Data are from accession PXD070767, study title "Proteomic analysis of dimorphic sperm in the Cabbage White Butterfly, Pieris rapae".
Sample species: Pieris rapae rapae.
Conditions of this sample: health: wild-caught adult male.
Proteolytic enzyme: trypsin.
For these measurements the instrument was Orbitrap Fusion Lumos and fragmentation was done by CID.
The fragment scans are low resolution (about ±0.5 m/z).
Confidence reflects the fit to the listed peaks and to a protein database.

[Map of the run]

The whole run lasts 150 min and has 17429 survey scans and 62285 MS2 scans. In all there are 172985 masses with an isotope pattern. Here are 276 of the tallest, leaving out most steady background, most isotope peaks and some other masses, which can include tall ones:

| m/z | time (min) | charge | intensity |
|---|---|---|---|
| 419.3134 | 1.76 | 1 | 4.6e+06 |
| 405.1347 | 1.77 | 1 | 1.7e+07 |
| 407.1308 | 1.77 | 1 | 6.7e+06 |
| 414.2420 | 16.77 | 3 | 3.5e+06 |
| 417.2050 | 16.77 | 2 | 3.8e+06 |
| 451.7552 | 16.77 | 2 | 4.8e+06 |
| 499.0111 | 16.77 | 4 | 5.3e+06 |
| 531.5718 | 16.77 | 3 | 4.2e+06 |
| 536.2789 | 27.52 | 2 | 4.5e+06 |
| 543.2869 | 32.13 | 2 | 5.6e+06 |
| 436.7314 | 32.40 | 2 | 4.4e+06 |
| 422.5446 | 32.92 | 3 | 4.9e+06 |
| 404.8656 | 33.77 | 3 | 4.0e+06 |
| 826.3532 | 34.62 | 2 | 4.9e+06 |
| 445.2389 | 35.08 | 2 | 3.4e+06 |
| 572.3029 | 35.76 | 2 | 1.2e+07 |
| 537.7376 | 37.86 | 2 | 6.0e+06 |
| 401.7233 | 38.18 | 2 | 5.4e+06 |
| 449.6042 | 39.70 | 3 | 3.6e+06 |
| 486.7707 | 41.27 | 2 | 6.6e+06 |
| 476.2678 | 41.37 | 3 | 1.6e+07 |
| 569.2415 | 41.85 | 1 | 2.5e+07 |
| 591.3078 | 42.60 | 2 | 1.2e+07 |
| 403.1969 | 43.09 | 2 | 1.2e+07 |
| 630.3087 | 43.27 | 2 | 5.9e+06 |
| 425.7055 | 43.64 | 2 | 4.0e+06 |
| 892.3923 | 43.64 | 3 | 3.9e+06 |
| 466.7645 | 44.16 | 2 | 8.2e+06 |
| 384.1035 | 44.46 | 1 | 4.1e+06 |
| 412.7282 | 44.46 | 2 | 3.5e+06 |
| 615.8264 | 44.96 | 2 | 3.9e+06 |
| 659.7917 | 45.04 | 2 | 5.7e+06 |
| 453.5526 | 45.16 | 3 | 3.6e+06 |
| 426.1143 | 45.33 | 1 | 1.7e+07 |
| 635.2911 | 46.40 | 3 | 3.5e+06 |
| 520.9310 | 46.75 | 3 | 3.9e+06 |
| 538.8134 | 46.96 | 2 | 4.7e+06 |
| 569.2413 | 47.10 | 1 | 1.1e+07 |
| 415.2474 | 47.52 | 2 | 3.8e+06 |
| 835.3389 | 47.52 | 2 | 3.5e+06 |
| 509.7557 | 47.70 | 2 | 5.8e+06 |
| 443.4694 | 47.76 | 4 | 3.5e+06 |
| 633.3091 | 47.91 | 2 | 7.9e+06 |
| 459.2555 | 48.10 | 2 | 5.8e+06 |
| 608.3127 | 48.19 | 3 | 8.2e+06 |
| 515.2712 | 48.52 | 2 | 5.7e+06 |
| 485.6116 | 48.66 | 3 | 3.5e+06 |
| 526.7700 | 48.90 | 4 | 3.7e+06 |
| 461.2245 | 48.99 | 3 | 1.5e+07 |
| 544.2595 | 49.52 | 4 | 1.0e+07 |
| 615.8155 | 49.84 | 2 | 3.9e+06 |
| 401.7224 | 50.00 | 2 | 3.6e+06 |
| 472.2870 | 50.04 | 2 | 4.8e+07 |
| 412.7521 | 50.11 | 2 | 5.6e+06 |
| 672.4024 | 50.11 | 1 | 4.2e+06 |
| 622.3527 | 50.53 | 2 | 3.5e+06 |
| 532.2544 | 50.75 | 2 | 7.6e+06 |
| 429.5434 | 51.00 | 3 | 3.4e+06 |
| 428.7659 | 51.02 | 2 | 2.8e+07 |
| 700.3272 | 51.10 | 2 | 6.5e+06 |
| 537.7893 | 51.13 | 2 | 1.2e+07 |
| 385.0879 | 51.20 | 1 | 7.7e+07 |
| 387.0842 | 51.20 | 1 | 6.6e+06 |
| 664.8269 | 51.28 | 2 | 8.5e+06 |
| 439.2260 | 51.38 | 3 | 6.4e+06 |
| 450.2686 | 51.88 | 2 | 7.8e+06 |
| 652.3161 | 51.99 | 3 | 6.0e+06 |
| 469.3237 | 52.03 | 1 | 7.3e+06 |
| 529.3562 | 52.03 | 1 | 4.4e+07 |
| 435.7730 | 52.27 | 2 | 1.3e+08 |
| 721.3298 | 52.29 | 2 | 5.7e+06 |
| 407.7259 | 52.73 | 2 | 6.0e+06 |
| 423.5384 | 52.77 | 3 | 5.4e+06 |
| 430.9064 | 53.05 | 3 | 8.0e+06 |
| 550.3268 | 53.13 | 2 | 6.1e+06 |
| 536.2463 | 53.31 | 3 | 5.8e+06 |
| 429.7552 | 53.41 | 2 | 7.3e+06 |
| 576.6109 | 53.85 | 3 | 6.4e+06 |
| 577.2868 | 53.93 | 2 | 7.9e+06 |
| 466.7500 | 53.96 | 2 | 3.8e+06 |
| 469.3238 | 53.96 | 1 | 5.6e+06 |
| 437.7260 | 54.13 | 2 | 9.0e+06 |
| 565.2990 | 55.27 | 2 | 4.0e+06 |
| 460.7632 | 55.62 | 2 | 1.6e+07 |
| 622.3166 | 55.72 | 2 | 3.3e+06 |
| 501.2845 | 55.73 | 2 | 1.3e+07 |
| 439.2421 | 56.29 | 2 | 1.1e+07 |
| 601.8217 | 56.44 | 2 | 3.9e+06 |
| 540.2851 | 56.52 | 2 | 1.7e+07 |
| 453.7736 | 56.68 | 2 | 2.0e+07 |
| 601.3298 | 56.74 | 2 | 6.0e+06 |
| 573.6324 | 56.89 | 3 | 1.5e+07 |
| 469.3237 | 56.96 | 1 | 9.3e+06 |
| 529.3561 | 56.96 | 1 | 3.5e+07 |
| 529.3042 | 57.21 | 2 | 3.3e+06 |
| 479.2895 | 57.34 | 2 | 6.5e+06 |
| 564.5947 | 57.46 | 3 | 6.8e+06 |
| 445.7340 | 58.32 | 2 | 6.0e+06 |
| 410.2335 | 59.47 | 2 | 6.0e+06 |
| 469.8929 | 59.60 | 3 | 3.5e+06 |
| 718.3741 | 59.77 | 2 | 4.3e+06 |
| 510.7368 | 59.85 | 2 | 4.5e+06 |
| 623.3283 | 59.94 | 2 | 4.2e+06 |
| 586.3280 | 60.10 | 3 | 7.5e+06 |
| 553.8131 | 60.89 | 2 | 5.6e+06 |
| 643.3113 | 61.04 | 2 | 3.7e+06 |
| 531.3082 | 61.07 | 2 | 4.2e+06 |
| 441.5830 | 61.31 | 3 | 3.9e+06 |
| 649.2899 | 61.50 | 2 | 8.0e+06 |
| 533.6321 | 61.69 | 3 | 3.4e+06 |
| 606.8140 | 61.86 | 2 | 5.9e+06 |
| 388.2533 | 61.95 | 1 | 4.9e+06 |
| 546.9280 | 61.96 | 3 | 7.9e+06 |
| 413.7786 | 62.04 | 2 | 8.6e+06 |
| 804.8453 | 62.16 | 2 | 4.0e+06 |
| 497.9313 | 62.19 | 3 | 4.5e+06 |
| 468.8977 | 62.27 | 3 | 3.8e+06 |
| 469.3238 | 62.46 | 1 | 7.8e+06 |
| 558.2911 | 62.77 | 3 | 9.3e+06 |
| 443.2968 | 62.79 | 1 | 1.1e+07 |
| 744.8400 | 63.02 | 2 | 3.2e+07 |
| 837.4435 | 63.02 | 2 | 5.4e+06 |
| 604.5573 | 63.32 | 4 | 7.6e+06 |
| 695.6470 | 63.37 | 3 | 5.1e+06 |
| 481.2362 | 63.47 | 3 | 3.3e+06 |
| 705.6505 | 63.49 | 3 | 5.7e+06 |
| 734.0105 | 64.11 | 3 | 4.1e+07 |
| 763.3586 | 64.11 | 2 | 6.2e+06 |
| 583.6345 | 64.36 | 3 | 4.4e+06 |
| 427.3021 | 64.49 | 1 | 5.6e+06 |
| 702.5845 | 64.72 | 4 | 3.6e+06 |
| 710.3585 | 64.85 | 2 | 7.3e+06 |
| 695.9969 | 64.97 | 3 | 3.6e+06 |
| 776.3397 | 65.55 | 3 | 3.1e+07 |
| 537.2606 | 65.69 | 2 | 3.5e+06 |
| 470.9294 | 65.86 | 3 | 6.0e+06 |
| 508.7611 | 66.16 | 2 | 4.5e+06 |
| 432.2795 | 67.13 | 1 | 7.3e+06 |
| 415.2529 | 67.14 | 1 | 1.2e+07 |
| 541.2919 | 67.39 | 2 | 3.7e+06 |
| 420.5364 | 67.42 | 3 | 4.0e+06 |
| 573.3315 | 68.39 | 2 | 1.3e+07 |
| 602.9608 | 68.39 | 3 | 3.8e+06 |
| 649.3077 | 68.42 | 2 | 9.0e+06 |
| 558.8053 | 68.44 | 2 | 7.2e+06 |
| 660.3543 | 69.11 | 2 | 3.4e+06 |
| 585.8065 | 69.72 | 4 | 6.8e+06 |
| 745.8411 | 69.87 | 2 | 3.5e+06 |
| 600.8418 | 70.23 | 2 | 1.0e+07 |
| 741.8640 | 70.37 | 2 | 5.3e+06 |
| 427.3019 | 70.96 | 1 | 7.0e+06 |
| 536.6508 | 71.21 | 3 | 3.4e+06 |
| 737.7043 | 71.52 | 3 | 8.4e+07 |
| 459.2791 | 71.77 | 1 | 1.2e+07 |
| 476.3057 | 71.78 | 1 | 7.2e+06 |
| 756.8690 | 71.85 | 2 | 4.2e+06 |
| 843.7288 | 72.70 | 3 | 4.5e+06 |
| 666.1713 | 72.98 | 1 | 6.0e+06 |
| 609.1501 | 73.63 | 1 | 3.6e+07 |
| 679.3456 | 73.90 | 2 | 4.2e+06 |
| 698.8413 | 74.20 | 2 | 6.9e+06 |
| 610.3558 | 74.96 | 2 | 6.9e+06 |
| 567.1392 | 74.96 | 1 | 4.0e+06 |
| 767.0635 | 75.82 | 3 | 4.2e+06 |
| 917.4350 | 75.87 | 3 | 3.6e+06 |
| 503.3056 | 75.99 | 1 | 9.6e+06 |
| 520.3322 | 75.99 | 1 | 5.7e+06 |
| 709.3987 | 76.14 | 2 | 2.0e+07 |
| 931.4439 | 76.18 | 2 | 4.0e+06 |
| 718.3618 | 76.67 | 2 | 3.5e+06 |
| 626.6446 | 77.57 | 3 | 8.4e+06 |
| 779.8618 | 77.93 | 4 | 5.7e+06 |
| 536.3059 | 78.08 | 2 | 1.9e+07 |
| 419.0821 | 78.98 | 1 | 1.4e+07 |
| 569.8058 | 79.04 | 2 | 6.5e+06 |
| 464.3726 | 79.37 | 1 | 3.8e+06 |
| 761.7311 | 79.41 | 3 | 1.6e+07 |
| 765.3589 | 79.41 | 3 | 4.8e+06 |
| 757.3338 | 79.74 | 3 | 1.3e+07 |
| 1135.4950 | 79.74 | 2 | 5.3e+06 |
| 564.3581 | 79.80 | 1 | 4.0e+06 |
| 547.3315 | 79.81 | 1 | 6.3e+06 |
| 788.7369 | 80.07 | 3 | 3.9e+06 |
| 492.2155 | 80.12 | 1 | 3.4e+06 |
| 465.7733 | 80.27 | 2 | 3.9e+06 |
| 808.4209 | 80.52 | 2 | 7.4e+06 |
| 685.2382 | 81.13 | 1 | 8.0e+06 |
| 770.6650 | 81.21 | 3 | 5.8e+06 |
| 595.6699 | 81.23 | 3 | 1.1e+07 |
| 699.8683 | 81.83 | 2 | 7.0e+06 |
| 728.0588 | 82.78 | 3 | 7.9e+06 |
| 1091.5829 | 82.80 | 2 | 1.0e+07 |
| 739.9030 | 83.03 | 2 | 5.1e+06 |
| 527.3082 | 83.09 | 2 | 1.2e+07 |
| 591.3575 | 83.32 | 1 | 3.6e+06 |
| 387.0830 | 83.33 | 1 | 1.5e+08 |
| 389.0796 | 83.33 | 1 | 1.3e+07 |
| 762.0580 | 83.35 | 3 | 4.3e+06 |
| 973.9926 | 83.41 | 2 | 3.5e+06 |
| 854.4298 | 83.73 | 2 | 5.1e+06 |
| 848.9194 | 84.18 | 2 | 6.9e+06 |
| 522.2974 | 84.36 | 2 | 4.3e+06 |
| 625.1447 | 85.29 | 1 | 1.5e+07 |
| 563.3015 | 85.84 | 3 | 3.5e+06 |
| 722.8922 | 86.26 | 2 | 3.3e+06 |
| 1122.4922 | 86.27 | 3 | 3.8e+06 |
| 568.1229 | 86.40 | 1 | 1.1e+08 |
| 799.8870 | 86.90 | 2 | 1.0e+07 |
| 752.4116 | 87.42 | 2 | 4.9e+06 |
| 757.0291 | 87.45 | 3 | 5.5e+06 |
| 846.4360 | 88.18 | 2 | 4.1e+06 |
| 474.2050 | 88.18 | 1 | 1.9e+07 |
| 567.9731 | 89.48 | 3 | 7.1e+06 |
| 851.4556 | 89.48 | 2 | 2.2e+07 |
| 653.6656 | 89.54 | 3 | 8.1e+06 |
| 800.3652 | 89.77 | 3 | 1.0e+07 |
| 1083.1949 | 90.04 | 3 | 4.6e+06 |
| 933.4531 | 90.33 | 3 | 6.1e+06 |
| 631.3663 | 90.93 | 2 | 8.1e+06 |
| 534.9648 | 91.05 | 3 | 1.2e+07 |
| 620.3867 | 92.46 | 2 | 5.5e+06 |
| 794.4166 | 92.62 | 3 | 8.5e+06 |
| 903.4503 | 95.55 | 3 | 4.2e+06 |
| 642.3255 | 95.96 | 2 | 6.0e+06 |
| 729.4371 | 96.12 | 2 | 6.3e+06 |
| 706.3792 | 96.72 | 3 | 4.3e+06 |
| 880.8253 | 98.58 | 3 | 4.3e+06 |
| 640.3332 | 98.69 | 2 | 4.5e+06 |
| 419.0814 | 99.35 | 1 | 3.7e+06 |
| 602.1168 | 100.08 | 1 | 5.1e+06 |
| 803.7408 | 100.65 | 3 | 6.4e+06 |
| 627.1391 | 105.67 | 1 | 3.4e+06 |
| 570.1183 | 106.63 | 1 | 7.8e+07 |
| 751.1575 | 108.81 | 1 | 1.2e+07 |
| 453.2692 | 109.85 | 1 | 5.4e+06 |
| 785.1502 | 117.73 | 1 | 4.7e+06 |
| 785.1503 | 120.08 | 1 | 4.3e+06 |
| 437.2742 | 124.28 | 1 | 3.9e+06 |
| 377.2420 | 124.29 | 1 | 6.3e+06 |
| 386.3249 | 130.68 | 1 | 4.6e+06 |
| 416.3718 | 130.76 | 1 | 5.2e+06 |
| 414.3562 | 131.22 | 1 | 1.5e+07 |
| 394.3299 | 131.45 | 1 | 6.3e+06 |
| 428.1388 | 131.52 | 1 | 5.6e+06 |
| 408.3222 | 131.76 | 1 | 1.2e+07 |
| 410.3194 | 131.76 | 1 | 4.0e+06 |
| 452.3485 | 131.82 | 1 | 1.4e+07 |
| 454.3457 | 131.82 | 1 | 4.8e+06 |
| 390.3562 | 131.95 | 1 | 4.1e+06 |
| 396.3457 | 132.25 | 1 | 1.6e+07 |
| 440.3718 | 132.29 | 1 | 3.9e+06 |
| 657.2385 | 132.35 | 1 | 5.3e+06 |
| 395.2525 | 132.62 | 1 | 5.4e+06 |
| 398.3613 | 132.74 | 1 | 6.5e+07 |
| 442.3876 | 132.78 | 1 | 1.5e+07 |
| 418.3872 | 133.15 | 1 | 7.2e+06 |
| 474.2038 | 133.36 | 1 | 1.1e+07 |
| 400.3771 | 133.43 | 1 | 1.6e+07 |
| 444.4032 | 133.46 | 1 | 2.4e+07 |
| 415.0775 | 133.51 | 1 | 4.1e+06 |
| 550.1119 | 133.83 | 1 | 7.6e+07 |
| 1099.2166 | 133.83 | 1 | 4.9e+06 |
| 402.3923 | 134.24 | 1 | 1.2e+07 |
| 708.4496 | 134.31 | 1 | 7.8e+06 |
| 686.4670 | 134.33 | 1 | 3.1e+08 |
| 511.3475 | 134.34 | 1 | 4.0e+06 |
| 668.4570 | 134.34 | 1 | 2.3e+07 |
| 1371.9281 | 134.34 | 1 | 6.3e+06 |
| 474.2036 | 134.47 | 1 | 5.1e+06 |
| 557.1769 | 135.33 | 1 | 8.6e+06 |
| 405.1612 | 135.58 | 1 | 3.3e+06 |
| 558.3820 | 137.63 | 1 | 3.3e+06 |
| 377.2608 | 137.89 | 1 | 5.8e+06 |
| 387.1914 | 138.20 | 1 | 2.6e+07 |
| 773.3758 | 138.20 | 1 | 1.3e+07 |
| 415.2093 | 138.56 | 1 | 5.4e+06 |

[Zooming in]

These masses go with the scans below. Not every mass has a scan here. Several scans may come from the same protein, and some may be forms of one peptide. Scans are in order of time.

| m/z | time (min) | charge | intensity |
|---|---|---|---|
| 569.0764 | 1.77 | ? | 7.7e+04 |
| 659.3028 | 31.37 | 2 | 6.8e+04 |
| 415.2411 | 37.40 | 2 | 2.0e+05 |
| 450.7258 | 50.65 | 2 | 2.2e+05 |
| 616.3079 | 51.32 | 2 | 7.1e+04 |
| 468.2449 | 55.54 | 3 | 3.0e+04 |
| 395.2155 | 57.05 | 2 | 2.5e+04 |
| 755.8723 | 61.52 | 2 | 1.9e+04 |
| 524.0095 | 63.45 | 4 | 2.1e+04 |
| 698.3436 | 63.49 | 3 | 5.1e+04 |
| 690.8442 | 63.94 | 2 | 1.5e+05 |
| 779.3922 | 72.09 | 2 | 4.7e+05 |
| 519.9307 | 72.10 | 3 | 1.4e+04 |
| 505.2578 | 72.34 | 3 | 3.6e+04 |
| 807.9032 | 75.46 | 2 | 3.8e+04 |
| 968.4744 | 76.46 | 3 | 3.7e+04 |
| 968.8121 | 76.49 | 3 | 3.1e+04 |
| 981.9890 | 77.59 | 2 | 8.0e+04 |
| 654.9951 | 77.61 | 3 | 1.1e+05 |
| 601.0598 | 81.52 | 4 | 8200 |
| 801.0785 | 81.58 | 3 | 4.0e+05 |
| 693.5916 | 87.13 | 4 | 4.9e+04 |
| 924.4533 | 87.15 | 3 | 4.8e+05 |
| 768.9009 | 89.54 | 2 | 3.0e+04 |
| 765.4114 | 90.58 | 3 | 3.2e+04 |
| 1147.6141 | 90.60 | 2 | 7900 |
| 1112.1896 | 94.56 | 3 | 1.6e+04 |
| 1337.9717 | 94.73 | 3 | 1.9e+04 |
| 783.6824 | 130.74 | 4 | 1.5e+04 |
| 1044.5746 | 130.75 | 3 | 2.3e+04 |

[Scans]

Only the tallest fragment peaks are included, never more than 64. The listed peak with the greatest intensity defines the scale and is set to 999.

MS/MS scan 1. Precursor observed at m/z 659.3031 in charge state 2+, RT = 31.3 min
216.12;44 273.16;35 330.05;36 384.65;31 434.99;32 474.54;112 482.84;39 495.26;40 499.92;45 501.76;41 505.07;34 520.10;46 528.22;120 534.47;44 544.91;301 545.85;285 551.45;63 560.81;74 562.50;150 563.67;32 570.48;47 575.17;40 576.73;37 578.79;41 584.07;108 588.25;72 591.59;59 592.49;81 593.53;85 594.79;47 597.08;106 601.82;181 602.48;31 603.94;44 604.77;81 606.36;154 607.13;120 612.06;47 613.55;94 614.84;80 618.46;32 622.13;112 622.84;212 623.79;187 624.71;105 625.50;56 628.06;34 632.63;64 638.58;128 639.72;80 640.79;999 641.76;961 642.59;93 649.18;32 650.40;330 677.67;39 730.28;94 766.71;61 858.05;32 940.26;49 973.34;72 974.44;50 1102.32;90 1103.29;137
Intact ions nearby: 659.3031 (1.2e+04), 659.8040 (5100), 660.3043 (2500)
Ions assigned: 730.28 y6, 973.34 y8 +DQ, 1102.32 y9 +E, 216.12 b2 +NT, 588.25 b5 +EDQ, 273.16 y2-17, 940.26 b8-17, 650.40 precursor-18(2+), 974.44 y8 13C
Putative IDs:
* NTEDQQQLADR - 90%

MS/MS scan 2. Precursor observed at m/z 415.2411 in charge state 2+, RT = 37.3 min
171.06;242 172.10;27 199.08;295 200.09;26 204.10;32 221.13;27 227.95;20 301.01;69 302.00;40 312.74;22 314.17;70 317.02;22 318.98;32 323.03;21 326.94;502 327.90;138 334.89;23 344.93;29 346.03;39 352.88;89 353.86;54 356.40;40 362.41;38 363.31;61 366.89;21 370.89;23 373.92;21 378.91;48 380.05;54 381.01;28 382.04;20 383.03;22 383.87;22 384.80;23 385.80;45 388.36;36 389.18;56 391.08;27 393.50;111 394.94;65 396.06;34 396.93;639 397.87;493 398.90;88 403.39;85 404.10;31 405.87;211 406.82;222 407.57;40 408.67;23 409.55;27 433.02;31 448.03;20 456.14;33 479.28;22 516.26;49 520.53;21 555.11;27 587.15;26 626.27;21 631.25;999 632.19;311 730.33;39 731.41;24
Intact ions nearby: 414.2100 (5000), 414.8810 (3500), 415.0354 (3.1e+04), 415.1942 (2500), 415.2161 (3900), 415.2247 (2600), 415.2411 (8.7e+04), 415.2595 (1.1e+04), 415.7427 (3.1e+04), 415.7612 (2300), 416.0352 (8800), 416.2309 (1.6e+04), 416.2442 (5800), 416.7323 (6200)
Ions assigned: 204.10 y2 +GK, 516.26 y5 +LQA, 631.25 y6 +D, 730.33 y7 +V, 199.08 b2 +VV, 314.17 b3 +D, 626.27 b6 +LQA, 171.06 a2, 632.19 y6 13C, 731.41 y7 13C
Putative IDs:
* VVDLQAGK - 99%

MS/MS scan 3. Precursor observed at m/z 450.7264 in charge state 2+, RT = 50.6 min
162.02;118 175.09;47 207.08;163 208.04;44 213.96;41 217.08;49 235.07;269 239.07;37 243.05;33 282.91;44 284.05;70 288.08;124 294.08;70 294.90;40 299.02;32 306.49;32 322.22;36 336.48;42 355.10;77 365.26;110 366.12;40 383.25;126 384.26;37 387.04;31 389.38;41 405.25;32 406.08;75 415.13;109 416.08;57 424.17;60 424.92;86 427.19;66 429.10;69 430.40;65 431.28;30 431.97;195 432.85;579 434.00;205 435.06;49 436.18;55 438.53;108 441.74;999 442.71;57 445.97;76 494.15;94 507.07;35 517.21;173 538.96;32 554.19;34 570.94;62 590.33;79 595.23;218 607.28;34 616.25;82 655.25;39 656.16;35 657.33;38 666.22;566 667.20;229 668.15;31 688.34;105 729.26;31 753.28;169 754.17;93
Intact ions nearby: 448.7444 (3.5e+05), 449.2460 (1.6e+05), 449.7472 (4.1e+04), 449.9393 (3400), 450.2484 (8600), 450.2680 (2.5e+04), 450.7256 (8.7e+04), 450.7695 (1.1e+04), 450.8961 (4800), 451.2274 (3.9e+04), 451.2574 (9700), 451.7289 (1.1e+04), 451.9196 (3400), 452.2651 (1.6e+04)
Ions assigned: 294.08 y2 +FK, 494.15 y4 +AE, 595.23 y5 +T, 666.22 y6 +A, 753.28 y7 +S, 235.07 b2 +FS, 607.28 b6, 406.08 y3-17, 217.08 b2-18, 288.08 b3-18, 207.08 a2, 441.74 precursor-18(2+), 667.20 y6 13C
Putative IDs:
* FSATAEFK - 99%

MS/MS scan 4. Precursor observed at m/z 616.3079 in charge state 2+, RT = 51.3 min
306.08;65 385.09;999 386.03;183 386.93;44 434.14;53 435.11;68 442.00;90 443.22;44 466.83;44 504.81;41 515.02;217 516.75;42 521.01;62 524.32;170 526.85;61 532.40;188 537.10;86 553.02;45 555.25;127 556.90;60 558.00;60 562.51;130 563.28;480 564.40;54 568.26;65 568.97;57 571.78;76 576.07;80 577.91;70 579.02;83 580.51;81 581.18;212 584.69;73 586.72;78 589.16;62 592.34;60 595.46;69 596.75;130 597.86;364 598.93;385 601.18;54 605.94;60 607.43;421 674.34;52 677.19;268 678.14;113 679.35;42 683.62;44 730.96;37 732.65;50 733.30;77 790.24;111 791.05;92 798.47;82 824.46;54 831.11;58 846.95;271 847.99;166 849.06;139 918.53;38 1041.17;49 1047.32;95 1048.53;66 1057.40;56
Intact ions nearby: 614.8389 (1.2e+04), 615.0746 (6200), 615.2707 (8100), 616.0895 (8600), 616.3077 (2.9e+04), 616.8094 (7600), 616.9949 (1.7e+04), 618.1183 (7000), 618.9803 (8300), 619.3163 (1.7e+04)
Ions assigned: 306.08 y2 +MR, 434.14 y3 +Q, 563.28 y4 +E, 677.19 y5 +N, 790.24 y6 +L, 1047.32 y8 +EQ, 524.32 y8(2+), 442.00 b4, 555.25 b5 +L, 798.47 b7 +NE, 1057.40 b9 +QM, 537.10 b5-18, 607.43 precursor-18(2+), 564.40 y4 13C, 678.14 y5 13C
Putative IDs:
* ALEQLNEQMR - 99%

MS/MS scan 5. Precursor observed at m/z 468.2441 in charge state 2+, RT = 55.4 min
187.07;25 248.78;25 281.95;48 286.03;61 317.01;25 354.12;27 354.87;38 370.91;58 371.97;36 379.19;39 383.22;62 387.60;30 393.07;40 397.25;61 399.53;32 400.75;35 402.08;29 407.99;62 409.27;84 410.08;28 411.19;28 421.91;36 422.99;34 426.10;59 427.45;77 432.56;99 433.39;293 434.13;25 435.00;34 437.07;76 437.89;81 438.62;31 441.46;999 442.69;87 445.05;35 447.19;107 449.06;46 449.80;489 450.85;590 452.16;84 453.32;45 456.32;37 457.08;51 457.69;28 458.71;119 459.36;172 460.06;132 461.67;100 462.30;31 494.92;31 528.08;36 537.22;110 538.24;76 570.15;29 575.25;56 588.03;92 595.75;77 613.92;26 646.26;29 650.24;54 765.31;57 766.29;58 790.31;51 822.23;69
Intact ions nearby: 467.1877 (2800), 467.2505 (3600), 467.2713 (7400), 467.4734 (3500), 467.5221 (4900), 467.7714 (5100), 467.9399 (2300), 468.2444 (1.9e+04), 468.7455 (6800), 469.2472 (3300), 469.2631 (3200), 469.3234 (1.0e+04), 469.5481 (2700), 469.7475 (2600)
Ions assigned: 407.99 y3 +FNK, 537.22 y4 +E, 650.24 y5 +I, 765.31 y6 +D, 822.23 y7 +G, 286.03 b3 +LGD, 528.08 b5 +IE, 459.36 precursor-18(2+), 460.06 precursor-17(2+)
Putative IDs:
* LGDIEFNK - 60%
* another sequence or form - 40%

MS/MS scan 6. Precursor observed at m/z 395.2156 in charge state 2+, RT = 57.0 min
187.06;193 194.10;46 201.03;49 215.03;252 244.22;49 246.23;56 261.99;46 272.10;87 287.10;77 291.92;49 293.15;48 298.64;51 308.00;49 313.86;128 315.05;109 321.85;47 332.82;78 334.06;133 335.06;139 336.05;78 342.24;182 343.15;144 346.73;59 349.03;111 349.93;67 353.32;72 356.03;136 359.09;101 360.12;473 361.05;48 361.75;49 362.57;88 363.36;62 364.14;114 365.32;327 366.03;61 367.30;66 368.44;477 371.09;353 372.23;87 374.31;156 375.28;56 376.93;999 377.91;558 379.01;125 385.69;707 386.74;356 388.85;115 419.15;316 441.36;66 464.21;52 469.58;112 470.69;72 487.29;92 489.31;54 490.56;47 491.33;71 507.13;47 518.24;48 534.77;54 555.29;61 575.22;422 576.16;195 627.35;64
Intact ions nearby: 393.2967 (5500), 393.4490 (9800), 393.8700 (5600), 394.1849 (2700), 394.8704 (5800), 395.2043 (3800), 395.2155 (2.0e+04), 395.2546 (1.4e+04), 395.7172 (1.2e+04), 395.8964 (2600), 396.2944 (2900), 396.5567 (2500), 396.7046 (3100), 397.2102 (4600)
Ions assigned: 419.15 y3 +FPR, 575.22 y5 +GV, 215.03 b2 +DV, 371.09 b4 +GV, 187.06 a2, 272.10 b3 or y2, 372.23 b4 13C, 576.16 y5 13C
Putative IDs:
* DVGVFPR - 80%
* another sequence or form - 20%

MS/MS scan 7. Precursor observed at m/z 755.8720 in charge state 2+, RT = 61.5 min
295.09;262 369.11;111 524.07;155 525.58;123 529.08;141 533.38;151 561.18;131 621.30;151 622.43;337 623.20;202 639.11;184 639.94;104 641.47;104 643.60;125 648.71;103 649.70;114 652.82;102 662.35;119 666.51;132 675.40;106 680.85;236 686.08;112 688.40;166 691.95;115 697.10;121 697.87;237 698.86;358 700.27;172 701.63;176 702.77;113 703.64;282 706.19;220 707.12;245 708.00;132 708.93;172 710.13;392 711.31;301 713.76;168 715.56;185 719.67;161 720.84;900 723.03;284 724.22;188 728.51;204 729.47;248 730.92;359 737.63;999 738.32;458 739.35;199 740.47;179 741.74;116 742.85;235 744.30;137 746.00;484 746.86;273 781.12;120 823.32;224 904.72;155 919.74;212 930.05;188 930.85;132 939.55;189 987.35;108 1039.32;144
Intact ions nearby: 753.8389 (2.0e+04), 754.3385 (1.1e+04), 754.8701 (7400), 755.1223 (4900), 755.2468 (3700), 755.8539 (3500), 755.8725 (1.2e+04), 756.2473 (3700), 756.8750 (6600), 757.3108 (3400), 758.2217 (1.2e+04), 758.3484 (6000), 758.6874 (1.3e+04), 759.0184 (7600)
Ions assigned: 524.07 y4, 639.11 y5 +D, 710.13 y6 +A, 823.32 y7 +I, 1039.32 y9 +SE, 688.40 b7, 621.30 y5-18 or y11(2+)
Putative IDs:
* LGVTTSEIADGYER - 90%

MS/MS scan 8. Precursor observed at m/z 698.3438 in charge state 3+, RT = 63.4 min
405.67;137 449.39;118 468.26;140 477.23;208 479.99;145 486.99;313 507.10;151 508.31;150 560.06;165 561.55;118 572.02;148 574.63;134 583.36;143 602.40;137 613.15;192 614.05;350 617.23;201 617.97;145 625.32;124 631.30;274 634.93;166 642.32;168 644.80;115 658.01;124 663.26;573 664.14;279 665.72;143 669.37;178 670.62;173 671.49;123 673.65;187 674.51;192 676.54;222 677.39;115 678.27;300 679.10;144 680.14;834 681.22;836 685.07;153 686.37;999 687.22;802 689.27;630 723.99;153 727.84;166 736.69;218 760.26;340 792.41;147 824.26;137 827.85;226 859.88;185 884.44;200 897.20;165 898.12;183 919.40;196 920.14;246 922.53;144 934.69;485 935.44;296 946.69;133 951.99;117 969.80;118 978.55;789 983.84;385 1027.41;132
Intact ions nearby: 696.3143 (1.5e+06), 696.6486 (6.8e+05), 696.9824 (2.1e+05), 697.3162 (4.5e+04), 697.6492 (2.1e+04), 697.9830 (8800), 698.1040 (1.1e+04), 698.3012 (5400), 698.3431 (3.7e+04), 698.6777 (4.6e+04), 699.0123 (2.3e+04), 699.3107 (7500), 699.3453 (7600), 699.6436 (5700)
Ions assigned: 631.30 y6, 760.26 y7 +E, 884.44 y15(2+), 978.55 y17(2+) +ST, 583.36 b5, 859.88 b15(2+), 678.27 b6-18, 824.26 b7 or b14(2+), 679.10 b6-18 13C
Putative IDs:
* HSTEQLQQMLHEANASLR - 95%

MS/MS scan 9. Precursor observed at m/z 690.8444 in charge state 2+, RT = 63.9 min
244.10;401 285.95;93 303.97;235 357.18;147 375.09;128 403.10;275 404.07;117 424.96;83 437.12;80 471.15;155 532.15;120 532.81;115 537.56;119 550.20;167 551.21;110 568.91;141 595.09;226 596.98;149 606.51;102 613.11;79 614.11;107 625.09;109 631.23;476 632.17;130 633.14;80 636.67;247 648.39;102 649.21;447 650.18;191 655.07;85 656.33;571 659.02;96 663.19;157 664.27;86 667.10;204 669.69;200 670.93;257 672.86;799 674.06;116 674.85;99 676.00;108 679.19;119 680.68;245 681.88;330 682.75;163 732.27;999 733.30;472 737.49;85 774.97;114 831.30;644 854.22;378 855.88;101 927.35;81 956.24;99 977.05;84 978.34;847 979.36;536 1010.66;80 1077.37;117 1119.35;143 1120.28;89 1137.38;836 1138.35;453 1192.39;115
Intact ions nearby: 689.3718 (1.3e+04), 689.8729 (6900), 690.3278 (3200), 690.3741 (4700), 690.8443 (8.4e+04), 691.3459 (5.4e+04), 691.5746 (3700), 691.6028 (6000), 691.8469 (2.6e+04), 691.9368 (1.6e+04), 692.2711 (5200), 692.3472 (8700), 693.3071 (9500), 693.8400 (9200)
Ions assigned: 244.10 y2 +PK, 357.18 y3 +L, 471.15 y4 +N, 631.23 y5 +C[Carbamidomethyl], 732.27 y6 +T, 831.30 y7 +V, 978.34 y8 +F, 1077.37 y9 +V, 1192.39 y10 +D, 596.98 y10(2+), 303.97 b3 +TSD, 403.10 b4 +V, 550.20 b5 +F, 649.21 b6 +V, 1137.38 b10, 613.11 y5-18, 285.95 b3-18, 532.15 b5-18, 1119.35 b10-18, 375.09 a4, 681.88 precursor-18(2+), 632.17 y5 13C, 650.18 b6 13C, 733.30 y6 13C, 979.36 y8 13C, 1120.28 b10-18 13C, 1138.35 b10 13C
Putative IDs:
* TSDVFVTC[Carbamidomethyl]NLPK - 99%

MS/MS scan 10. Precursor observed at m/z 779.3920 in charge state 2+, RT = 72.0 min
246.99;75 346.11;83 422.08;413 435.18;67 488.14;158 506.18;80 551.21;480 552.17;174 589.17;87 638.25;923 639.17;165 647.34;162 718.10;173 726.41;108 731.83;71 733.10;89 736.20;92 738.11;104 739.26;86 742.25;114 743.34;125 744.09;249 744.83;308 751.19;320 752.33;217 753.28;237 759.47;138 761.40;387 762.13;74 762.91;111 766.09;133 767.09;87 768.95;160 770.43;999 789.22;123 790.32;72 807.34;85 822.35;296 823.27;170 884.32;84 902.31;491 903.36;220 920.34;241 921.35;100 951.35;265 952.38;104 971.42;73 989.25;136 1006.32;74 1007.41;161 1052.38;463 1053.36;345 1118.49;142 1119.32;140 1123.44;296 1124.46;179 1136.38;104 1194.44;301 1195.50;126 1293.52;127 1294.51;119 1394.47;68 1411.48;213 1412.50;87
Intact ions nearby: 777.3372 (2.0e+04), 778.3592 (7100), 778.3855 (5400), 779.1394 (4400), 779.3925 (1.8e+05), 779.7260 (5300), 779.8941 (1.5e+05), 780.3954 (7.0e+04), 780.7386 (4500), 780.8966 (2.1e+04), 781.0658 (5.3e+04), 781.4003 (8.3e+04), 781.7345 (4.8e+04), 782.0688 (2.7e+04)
Ions assigned: 422.08 y3 +FQK, 551.21 y4 +E, 638.25 y5 +S, 751.19 y6 +L, 822.35 y7 +A, 951.35 y8 +E, 1052.38 y9 +T, 1123.44 y10 +A, 1194.44 y11 +A, 1293.52 y12 +V, 647.34 y12(2+), 435.18 b4, 506.18 b5 +A, 736.20 b7 +TE, 807.34 b8 +A, 920.34 b9 +L, 1007.41 b10 +S, 1136.38 b11 +E, 1411.48 b13 +FQ, 246.99 b2-18, 346.11 b3-18, 488.14 b5-18, 589.17 b6-18, 789.22 b8-18, 902.31 b9-18, 1118.49 b11-18, 770.43 precursor-18(2+), 552.17 y4 13C, 639.17 y5 13C, 790.32 b8-18 13C, 823.27 y7 13C, 903.36 b9-18 13C, 921.35 b9 13C, 952.38 y8 13C, 1053.36 y9 13C, 1124.46 y10 13C, 1195.50 y11 13C, 1294.51 y12 13C, 1412.50 b13 13C
Putative IDs:
* YTVAATEALSEFQK - 99%

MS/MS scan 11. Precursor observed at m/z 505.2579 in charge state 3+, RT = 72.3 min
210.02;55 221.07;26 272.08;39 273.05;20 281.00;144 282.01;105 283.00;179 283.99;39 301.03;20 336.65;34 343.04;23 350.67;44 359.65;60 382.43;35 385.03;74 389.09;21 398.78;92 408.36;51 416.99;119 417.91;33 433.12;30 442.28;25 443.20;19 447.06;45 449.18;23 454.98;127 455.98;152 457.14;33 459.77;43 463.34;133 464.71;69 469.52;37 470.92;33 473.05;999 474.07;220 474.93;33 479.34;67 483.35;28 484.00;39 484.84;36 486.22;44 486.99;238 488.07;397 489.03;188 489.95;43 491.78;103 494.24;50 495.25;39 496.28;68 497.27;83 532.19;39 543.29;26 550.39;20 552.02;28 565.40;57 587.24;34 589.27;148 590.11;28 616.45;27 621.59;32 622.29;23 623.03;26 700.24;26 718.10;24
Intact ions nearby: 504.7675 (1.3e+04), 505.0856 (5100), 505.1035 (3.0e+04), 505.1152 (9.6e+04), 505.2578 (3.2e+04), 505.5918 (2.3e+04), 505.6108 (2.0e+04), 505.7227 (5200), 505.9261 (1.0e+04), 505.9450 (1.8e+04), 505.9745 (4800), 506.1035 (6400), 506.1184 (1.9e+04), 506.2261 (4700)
Ions assigned: 272.08 y2 +PR, 532.19 y4 +FL, 589.27 y5 +G, 398.78 b7(2+), 463.34 b8(2+) +E, 491.78 b9(2+) +G, 590.11 y5 13C
Putative IDs:
* HPMIPGYEGFLPR - 90%

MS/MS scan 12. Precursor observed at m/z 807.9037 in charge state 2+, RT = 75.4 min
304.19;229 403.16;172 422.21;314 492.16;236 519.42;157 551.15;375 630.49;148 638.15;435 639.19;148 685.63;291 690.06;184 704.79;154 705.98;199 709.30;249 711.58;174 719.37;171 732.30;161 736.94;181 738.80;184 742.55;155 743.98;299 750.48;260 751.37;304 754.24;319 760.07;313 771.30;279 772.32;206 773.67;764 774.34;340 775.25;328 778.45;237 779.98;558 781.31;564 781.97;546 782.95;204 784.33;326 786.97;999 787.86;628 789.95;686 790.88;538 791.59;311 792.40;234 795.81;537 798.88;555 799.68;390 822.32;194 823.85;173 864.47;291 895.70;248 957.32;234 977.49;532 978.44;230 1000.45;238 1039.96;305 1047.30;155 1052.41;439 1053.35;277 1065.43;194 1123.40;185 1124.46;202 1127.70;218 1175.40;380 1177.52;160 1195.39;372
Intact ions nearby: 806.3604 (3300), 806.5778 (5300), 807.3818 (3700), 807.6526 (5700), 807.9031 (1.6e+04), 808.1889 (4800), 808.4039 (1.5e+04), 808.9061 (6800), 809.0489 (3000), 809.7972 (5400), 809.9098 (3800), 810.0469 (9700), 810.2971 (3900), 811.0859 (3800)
Compared with scan 10, the neutral mass is about 57.02 Da heavier. The peaks in common include that scan's y3, y4, y5, y6, y7, y9 and y10. Shifted by that mass: scan 10's b4 to 492.16, b8 to 864.47, b9 to 977.49.
Ions assigned: 422.21 y3 +FQK, 551.15 y4 +E, 638.15 y5 +S, 751.37 y6 +L, 822.32 y7 +A, 1052.41 y9 +TE, 1123.40 y10 +A, 492.16 b4, 864.47 b8, 977.49 b9 +L, 1177.52 y11-17, 304.19 b2-18, 403.16 b3-18, 798.88 precursor-18(2+), 639.19 y5 13C, 978.44 b9 13C, 1053.35 y9 13C
Putative IDs:
* [Carbamidomethyl]-YTVAATEALSEFQK - 65%
* another sequence or form - 35%

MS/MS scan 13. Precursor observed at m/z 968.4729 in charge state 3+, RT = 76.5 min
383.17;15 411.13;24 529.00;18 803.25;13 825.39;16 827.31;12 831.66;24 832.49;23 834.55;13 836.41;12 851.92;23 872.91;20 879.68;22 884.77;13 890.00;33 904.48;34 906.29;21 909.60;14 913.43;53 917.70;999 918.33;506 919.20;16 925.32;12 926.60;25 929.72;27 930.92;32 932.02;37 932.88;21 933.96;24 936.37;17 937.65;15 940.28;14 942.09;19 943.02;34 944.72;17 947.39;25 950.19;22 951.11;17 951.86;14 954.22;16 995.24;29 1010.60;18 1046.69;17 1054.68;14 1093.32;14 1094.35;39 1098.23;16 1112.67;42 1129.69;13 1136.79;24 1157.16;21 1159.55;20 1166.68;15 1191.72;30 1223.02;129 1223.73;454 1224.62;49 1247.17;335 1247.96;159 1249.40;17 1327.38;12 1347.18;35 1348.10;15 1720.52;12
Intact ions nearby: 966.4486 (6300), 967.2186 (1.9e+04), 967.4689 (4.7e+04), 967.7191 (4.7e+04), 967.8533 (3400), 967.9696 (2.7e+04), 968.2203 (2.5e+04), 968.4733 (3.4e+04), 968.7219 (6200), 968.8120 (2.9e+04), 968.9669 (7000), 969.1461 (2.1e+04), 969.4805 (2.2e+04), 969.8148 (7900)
Ions assigned: 1112.67 y21(2+), 1247.17 y24(2+) +PGD, 1347.18 y26(2+) +TV, 930.92 y27(3+) +P, 411.13 b4, 929.72 b19(2+), 1223.73 b24(2+), 851.92 b18-18(2+)
Putative IDs:
* LPTVPGDEGVGNVVEIGSHVC[Carbamidomethyl]TVEPGER - 90%

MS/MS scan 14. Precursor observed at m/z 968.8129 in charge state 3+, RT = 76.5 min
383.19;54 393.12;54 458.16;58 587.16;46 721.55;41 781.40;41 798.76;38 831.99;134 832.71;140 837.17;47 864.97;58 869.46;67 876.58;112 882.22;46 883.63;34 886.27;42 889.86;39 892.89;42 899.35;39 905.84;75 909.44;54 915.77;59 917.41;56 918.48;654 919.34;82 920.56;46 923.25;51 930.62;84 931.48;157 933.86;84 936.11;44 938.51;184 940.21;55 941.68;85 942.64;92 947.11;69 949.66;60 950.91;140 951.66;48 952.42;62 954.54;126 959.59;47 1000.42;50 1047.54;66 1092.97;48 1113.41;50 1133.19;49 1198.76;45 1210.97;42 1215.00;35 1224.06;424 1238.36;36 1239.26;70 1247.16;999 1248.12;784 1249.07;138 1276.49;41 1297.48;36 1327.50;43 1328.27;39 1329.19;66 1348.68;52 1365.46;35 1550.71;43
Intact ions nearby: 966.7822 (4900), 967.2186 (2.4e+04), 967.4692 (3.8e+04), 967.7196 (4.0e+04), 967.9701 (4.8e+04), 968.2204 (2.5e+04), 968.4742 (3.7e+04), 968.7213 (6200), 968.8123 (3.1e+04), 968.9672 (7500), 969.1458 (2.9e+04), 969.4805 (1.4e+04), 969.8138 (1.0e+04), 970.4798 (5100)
Ions assigned: 458.16 y4, 587.16 y5 +E, 1327.50 y12, 941.68 y17(2+), 1198.76 y23(2+), 1247.16 y24(2+) +P, 831.99 y24(3+), 1224.06 b24(2+)
Putative IDs:
* LPTVPGDEGVGNVVEIGSHVC[Carbamidomethyl]TVEPGER selected as M+1 - 55%
* ELNTVNDEQWNSFLKKYYC[Carbamidomethyl]IIAR - 10%
* another sequence or form - 35%

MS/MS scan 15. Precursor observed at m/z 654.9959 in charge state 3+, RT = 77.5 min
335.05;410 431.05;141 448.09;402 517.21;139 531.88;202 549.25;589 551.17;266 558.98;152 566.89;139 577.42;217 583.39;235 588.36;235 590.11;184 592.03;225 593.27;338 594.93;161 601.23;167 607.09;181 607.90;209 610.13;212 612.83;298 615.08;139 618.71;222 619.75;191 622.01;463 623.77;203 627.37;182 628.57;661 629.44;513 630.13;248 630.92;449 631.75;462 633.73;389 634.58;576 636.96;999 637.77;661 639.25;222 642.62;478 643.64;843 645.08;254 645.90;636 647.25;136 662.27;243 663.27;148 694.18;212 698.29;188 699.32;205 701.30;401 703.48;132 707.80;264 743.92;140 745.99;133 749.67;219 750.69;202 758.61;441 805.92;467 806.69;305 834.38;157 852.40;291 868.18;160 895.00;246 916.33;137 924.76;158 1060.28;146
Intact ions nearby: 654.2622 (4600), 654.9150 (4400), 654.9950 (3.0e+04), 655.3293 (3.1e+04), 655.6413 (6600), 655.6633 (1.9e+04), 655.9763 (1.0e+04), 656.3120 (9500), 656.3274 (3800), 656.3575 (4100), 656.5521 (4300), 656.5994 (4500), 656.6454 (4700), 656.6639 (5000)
Ions assigned: 335.05 y2 +C[Carbamidomethyl]R, 448.09 y3 +I, 549.25 y4 +T, 662.27 y5 +L, 531.88 y9(2+), 588.36 y10(2+) +L, 631.75 y11(2+) +S, 517.21 b4, 630.13 b5 +L, 701.30 b6 +A, 558.98 b10(2+), 707.80 b13(2+) +NAL, 758.61 b14(2+) +T, 895.00 b16(2+) +IC[Carbamidomethyl], 805.92 b15-18(2+)
Putative IDs:
* LQDC[Carbamidomethyl]LASLQSNALTIC[Carbamidomethyl]R - 99%

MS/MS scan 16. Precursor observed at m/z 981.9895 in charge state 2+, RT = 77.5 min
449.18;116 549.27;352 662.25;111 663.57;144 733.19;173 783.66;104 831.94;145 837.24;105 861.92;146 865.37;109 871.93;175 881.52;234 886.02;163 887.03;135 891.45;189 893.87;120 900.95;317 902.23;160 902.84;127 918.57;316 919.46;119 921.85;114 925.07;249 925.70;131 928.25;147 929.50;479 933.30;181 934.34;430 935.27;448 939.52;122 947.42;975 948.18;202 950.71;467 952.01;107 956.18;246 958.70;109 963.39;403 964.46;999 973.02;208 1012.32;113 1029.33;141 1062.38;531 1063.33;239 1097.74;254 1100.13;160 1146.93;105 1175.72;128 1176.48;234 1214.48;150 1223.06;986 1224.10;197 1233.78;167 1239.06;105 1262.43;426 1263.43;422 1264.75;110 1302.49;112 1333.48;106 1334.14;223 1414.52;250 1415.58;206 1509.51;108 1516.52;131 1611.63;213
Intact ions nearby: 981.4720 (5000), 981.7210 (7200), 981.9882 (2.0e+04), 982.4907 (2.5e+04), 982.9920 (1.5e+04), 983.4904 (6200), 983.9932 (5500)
Ions assigned: 549.27 y4, 662.25 y5 +L, 733.19 y6 +A, 934.34 y8 +SN, 1062.38 y9 +Q, 1175.72 y10 +L, 1262.43 y11 +S, 1333.48 y12 +A, 1029.33 b9, 1414.52 b13, 1012.32 b9-17, 1611.63 b15-17, 973.02 precursor-18(2+), 1063.33 y9 13C, 1263.43 y11 13C, 1415.58 b13 13C
Putative IDs:
* LQDC[Carbamidomethyl]LASLQSNALTIC[Carbamidomethyl]R - 99%

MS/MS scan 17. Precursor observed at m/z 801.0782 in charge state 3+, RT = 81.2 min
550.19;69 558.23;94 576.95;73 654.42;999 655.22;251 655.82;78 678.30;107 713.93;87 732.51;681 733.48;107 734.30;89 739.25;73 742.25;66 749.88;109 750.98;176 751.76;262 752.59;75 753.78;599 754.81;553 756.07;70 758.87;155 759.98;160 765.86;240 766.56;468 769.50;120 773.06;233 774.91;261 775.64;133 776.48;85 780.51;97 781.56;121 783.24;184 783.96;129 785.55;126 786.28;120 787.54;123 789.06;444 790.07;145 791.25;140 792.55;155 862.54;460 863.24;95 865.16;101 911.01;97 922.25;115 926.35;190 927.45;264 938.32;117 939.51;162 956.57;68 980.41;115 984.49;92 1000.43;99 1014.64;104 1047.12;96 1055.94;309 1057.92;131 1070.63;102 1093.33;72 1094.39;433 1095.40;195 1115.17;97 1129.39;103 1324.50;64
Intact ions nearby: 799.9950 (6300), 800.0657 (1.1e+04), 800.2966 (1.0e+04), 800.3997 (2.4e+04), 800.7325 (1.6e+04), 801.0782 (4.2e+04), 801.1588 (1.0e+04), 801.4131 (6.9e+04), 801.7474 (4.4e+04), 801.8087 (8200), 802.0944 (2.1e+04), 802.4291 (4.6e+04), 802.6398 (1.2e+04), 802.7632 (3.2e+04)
Ions assigned: 558.23 y5, 786.28 y7 +ID, 654.42 y12(2+), 732.51 y13(2+) +R, 862.54 y15(2+) +IF, 1000.43 y17(2+) +FQ, 1057.92 y18(2+) +D, 1115.17 y19(2+) +D, 550.19 b5, 678.30 b6 +Q, 938.32 b8 +IF, 1094.39 b9 +R, 773.06 b13(2+), 865.16 b15(2+) +AI, 1095.40 b9 13C
Putative IDs:
* TADDFQIFRPPQQAIDVVNAR - 99%

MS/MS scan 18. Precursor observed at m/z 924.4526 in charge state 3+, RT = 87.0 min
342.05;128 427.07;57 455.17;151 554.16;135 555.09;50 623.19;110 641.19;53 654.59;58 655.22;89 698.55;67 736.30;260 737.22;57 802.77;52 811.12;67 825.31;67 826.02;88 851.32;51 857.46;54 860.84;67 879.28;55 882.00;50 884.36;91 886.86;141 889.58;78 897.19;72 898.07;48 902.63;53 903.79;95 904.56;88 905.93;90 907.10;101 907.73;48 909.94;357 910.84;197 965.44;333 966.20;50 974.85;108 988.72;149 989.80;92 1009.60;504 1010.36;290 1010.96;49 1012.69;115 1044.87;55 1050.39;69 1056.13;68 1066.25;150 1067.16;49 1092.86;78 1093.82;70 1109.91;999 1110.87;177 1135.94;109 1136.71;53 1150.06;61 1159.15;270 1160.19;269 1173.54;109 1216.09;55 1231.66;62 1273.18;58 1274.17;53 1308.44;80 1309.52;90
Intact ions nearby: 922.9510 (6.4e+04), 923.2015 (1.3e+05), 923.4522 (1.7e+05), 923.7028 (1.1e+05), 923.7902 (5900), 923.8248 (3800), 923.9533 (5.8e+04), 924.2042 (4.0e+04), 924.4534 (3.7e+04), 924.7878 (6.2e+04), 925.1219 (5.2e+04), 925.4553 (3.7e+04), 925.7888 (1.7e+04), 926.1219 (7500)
Ions assigned: 1308.44 y11, 909.94 y15(2+), 1009.60 y17(2+) +AQ, 1066.25 y18(2+) +I, 1109.91 y19(2+) +S, 1159.15 y20(2+) +V, 1273.18 y22(2+) +DL, 886.86 y23(3+) +L, 342.05 b3 +[Acetyl]-ALD, 455.17 b4 +L, 554.16 b5 +V, 641.19 b6 +S, 825.31 b8 +IA, 1050.39 b10 +QP, 1231.66 b22(2+), 623.19 b6-18, 736.30 b7-18, 555.09 b5 13C, 737.22 b7-18 13C
Putative IDs:
* [Acetyl]-ALDLVSIAQPHYIPGYTGHC[Carbamidomethyl]PEYK - 90%

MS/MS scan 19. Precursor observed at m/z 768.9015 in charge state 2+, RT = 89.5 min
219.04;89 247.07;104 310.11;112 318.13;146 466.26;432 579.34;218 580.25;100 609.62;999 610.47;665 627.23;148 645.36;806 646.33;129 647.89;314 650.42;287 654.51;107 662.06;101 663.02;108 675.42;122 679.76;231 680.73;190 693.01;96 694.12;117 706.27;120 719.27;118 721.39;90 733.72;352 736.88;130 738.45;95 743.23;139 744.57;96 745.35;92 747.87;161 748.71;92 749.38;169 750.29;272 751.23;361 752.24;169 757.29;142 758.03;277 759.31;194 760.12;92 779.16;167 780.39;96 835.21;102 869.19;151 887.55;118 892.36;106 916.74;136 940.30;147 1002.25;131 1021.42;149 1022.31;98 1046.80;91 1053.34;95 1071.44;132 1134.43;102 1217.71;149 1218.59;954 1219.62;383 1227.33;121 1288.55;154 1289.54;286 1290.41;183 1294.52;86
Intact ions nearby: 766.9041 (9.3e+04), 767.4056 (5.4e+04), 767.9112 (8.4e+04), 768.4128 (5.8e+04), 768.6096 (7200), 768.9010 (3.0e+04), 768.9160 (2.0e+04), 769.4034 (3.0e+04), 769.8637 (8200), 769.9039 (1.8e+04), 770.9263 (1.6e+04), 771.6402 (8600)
Ions assigned: 310.11 y2 +YK, 466.26 y4 +GV, 579.34 y5 +L, 650.42 y6 +A, 892.36 y8 +LE, 1021.42 y9 +E, 1134.43 y10 +L, 1294.52 y11 +C[Carbamidomethyl], 647.89 y11(2+), 645.36 b5, 887.55 b7 +LE, 1071.44 b9 +AL, 627.23 b5-18, 940.30 b8-18, 580.25 y5 13C, 646.33 b5 13C, 1022.31 y9 13C
Putative IDs:
* EIC[Carbamidomethyl]LELEALGVYK - 99%

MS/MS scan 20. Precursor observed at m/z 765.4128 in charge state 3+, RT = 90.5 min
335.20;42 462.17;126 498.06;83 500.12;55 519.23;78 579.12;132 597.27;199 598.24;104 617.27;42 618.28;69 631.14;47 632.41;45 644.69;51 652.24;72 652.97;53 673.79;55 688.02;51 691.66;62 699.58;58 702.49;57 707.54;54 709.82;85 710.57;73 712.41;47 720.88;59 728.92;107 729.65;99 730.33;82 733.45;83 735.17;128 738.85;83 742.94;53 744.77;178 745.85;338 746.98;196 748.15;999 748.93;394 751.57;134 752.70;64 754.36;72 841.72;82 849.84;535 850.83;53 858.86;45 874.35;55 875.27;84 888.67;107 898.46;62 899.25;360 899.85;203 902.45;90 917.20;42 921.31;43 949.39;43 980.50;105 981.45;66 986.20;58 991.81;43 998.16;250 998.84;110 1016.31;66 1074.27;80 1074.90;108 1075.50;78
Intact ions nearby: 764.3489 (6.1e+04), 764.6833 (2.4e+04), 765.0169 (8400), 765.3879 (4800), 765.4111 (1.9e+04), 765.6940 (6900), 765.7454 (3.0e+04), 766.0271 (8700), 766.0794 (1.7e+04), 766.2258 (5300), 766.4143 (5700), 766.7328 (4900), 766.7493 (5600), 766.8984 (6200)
Ions assigned: 462.17 y4, 519.23 y5 +G, 618.28 y6 +V, 875.27 y8 +EQ, 849.84 y17(2+), 949.39 y19(2+) +SI, 998.16 y20(2+) +P, 597.27 b6, 888.67 b18(2+), 1074.90 b22(2+), 733.45 b8-18, 598.24 b6 13C
Putative IDs:
* VSLPSIPGNEGVGLVEQVGSEVK - 90%

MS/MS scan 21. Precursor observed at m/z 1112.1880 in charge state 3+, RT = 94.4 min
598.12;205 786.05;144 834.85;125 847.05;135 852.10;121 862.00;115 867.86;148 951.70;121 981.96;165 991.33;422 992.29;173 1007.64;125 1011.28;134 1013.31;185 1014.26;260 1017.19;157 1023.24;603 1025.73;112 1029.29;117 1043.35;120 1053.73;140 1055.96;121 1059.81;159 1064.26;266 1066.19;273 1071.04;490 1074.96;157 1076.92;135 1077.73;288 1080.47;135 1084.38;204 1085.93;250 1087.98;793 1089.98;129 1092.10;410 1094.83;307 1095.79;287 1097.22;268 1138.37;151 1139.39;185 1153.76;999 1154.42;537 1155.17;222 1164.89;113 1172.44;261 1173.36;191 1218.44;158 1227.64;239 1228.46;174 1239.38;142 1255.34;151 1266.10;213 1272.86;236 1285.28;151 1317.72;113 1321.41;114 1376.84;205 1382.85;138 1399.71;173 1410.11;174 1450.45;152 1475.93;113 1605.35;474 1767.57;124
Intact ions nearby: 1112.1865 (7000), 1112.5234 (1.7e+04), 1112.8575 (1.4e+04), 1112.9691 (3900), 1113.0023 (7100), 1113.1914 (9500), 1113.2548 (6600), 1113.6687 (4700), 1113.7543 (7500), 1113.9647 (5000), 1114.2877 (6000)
Ions assigned: 991.33 y9, 1138.37 y10 +F, 1153.76 y21(2+), 1029.29 b9, 1025.73 b19(2+), 1172.44 b21(2+) +FF, 1285.28 b24(2+) +PAG, 1399.71 b26(2+) +QT, 1089.98 b20-18(2+), 834.85 b15(2+) or y15(2+), 992.29 y9 13C
Putative IDs:
* TSASEYGWFPPGYHSVPSVFFPAGQTFTNR - 60%
* another sequence or form - 40%

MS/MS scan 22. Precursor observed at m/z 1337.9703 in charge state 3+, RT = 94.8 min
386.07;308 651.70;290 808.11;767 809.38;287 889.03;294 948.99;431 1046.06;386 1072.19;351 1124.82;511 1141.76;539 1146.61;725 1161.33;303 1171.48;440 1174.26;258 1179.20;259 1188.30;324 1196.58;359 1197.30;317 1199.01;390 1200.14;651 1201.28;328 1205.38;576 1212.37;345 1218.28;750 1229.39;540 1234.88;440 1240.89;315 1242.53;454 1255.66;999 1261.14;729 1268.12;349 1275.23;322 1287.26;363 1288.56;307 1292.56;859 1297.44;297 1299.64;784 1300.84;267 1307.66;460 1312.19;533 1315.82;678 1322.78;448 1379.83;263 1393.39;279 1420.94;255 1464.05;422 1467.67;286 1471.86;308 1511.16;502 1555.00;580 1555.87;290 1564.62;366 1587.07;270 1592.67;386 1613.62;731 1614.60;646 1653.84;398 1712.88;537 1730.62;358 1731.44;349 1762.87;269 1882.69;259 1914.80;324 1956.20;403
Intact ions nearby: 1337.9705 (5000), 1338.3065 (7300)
Ions assigned: 1218.28 y11, 1188.30 y22(2+), 1712.88 y31(2+), 1471.86 b14, 1141.76 b21(2+), 1199.01 b22(2+) +D, 1467.67 b28-17(2+), 1762.87 b33-18(2+), 1613.62 y15 or y29(2+)
Putative IDs:
* GSLSLKPTDLC[Carbamidomethyl]LSVYEGYANLDPANISADEYNAYSAK selected as M+2 - 50%
* GSLSLKPTDLC[Carbamidomethyl]LSVYEGYANLDPAN[Deamidated]ISADEYNAYSAK selected as M+1 - 5%
* another sequence or form - 45%

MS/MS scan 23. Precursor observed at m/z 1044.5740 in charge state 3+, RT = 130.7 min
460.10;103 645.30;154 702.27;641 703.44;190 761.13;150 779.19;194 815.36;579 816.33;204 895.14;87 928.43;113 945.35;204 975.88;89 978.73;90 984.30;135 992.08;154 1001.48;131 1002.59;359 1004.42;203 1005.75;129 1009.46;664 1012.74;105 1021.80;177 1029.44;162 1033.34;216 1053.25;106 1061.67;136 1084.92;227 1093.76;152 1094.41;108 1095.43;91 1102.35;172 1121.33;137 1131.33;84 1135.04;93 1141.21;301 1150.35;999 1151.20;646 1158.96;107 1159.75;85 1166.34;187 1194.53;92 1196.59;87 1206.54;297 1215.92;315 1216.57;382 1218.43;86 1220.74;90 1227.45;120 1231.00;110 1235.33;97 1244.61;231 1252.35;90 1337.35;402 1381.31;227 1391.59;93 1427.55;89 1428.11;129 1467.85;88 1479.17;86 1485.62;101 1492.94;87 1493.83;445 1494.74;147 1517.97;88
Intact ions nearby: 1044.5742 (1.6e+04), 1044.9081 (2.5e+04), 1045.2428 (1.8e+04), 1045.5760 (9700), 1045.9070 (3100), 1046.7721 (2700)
Ions assigned: 460.10 y4, 645.30 y6 +GQ, 702.27 y7 +G, 815.36 y8 +L, 928.43 y9 +I, 1029.44 y10 +T, 975.88 y18(2+), 945.35 b17(2+), 1001.48 b18(2+) +I, 1102.35 b20(2+) +TT, 1158.96 b21(2+) +I, 1215.92 b22(2+) +L, 1244.61 b23(2+) +G, 703.44 y7 13C
Putative IDs:
* IGIDLVVDEVEHALQQEITTILGGQSLLK - 90%

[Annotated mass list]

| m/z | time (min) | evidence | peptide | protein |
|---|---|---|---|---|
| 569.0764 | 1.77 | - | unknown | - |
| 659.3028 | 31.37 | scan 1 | NTEDQQQLADR | Tektin (A0A9P0T1N6) |
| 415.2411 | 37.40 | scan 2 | VVDLQAGK | Ciliary microtubule inner protein 2A-C-like domain-containing protein (A0A821RBY9) |
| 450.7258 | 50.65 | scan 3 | FSATAEFK | Ciliary microtubule inner protein 2A-C-like domain-containing protein (A0A821RBY9) |
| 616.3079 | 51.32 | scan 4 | ALEQLNEQMR | Tektin (A0A9P0T1N6) |
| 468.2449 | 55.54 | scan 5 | LGDIEFNK (uncertain) | Tektin (A0A9P0T1N6), if the peptide is right |
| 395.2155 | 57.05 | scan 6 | DVGVFPR (uncertain) | Enoyl-[acyl-carrier-protein] reductase, mitochondrial (A0A9P0TE92), if the peptide is right |
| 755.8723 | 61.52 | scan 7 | LGVTTSEIADGYER | T-complex protein 1 subunit theta (A0A9P0TLS4) |
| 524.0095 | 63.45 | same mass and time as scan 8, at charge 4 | HSTEQLQQMLHEANASLR | Tektin (A0A9P0T1N6) |
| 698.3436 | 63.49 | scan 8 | HSTEQLQQMLHEANASLR | Tektin (A0A9P0T1N6) |
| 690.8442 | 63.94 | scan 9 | TSDVFVTC[Carbamidomethyl]NLPK | Uncharacterized protein (A0A821N194) |
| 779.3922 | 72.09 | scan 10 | YTVAATEALSEFQK | Ciliary microtubule inner protein 2A-C-like domain-containing protein (A0A821RBY9) |
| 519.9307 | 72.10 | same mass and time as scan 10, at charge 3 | YTVAATEALSEFQK | Ciliary microtubule inner protein 2A-C-like domain-containing protein (A0A821RBY9) |
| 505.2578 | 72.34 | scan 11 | HPMIPGYEGFLPR | Ciliary microtubule inner protein 2A-C-like domain-containing protein (A0A821RBY9) |
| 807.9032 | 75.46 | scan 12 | [Carbamidomethyl]-YTVAATEALSEFQK (uncertain) | Ciliary microtubule inner protein 2A-C-like domain-containing protein (A0A821RBY9), if the peptide is right |
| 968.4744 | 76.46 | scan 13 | LPTVPGDEGVGNVVEIGSHVC[Carbamidomethyl]TVEPGER | Enoyl-[acyl-carrier-protein] reductase, mitochondrial (A0A9P0TE92) |
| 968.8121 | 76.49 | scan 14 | LPTVPGDEGVGNVVEIGSHVC[Carbamidomethyl]TVEPGER selected as M+1 (uncertain) | Enoyl-[acyl-carrier-protein] reductase, mitochondrial (A0A9P0TE92), if the peptide is right |
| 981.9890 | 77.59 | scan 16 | LQDC[Carbamidomethyl]LASLQSNALTIC[Carbamidomethyl]R | Tektin (A0A9P0T1N6) |
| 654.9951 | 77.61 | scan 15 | LQDC[Carbamidomethyl]LASLQSNALTIC[Carbamidomethyl]R | Tektin (A0A9P0T1N6) |
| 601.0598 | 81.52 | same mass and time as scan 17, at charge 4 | TADDFQIFRPPQQAIDVVNAR | Ciliary microtubule inner protein 2A-C-like domain-containing protein (A0A821RBY9) |
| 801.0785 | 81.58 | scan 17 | TADDFQIFRPPQQAIDVVNAR | Ciliary microtubule inner protein 2A-C-like domain-containing protein (A0A821RBY9) |
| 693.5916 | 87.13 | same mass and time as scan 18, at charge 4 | [Acetyl]-ALDLVSIAQPHYIPGYTGHC[Carbamidomethyl]PEYK | Ciliary microtubule inner protein 2A-C-like domain-containing protein (A0A821RBY9) |
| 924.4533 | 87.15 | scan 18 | [Acetyl]-ALDLVSIAQPHYIPGYTGHC[Carbamidomethyl]PEYK | Ciliary microtubule inner protein 2A-C-like domain-containing protein (A0A821RBY9) |
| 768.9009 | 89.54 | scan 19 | EIC[Carbamidomethyl]LELEALGVYK | Tektin (A0A9P0T1N6) |
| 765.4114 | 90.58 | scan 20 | VSLPSIPGNEGVGLVEQVGSEVK | Enoyl-[acyl-carrier-protein] reductase, mitochondrial (A0A9P0TE92) |
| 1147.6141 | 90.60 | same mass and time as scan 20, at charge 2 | VSLPSIPGNEGVGLVEQVGSEVK | Enoyl-[acyl-carrier-protein] reductase, mitochondrial (A0A9P0TE92) |
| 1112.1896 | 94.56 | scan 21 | TSASEYGWFPPGYHSVPSVFFPAGQTFTNR (uncertain) | Uncharacterized protein (A0A821N194), if the peptide is right |
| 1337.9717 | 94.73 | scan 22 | GSLSLKPTDLC[Carbamidomethyl]LSVYEGYANLDPANISADEYNAYSAK selected as M+2 (uncertain) | Tektin (A0A9P0T1N6), if the peptide is right |
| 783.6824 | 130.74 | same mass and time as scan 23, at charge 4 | IGIDLVVDEVEHALQQEITTILGGQSLLK | a variant or close relative of Tektin (A0A9P0T1N6) |
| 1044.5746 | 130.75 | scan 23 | IGIDLVVDEVEHALQQEITTILGGQSLLK | a variant or close relative of Tektin (A0A9P0T1N6) |

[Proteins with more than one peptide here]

- Scans 1, 4, 8, 15, 16, 19 and 23: 6 peptides of Tektin (PIBRA_LOCUS2649, A0A9P0T1N6, Pieris brassicae) or of its close relatives. Scans 5 and 22 may belong here too.
- Scans 2, 3, 10, 11, 17 and 18: 6 peptides of Ciliary microtubule inner protein 2A-C-like domain-containing protein (PMACD_LOCUS5777, A0A821RBY9, Pieris macdunnoughi). These scans cover residues 2-25, 57-77, 87-99, 108-121, 136-143 and 153-160 of its 280 residues. Scan 12 may belong here too.
- Scans 13 and 20: 2 peptides of Enoyl-[acyl-carrier-protein] reductase, mitochondrial (PIBRA_LOCUS6716, A0A9P0TE92, Pieris brassicae). These scans cover residues 91-113 and 367-394 of its 640 residues. Scans 6 and 14 may belong here too.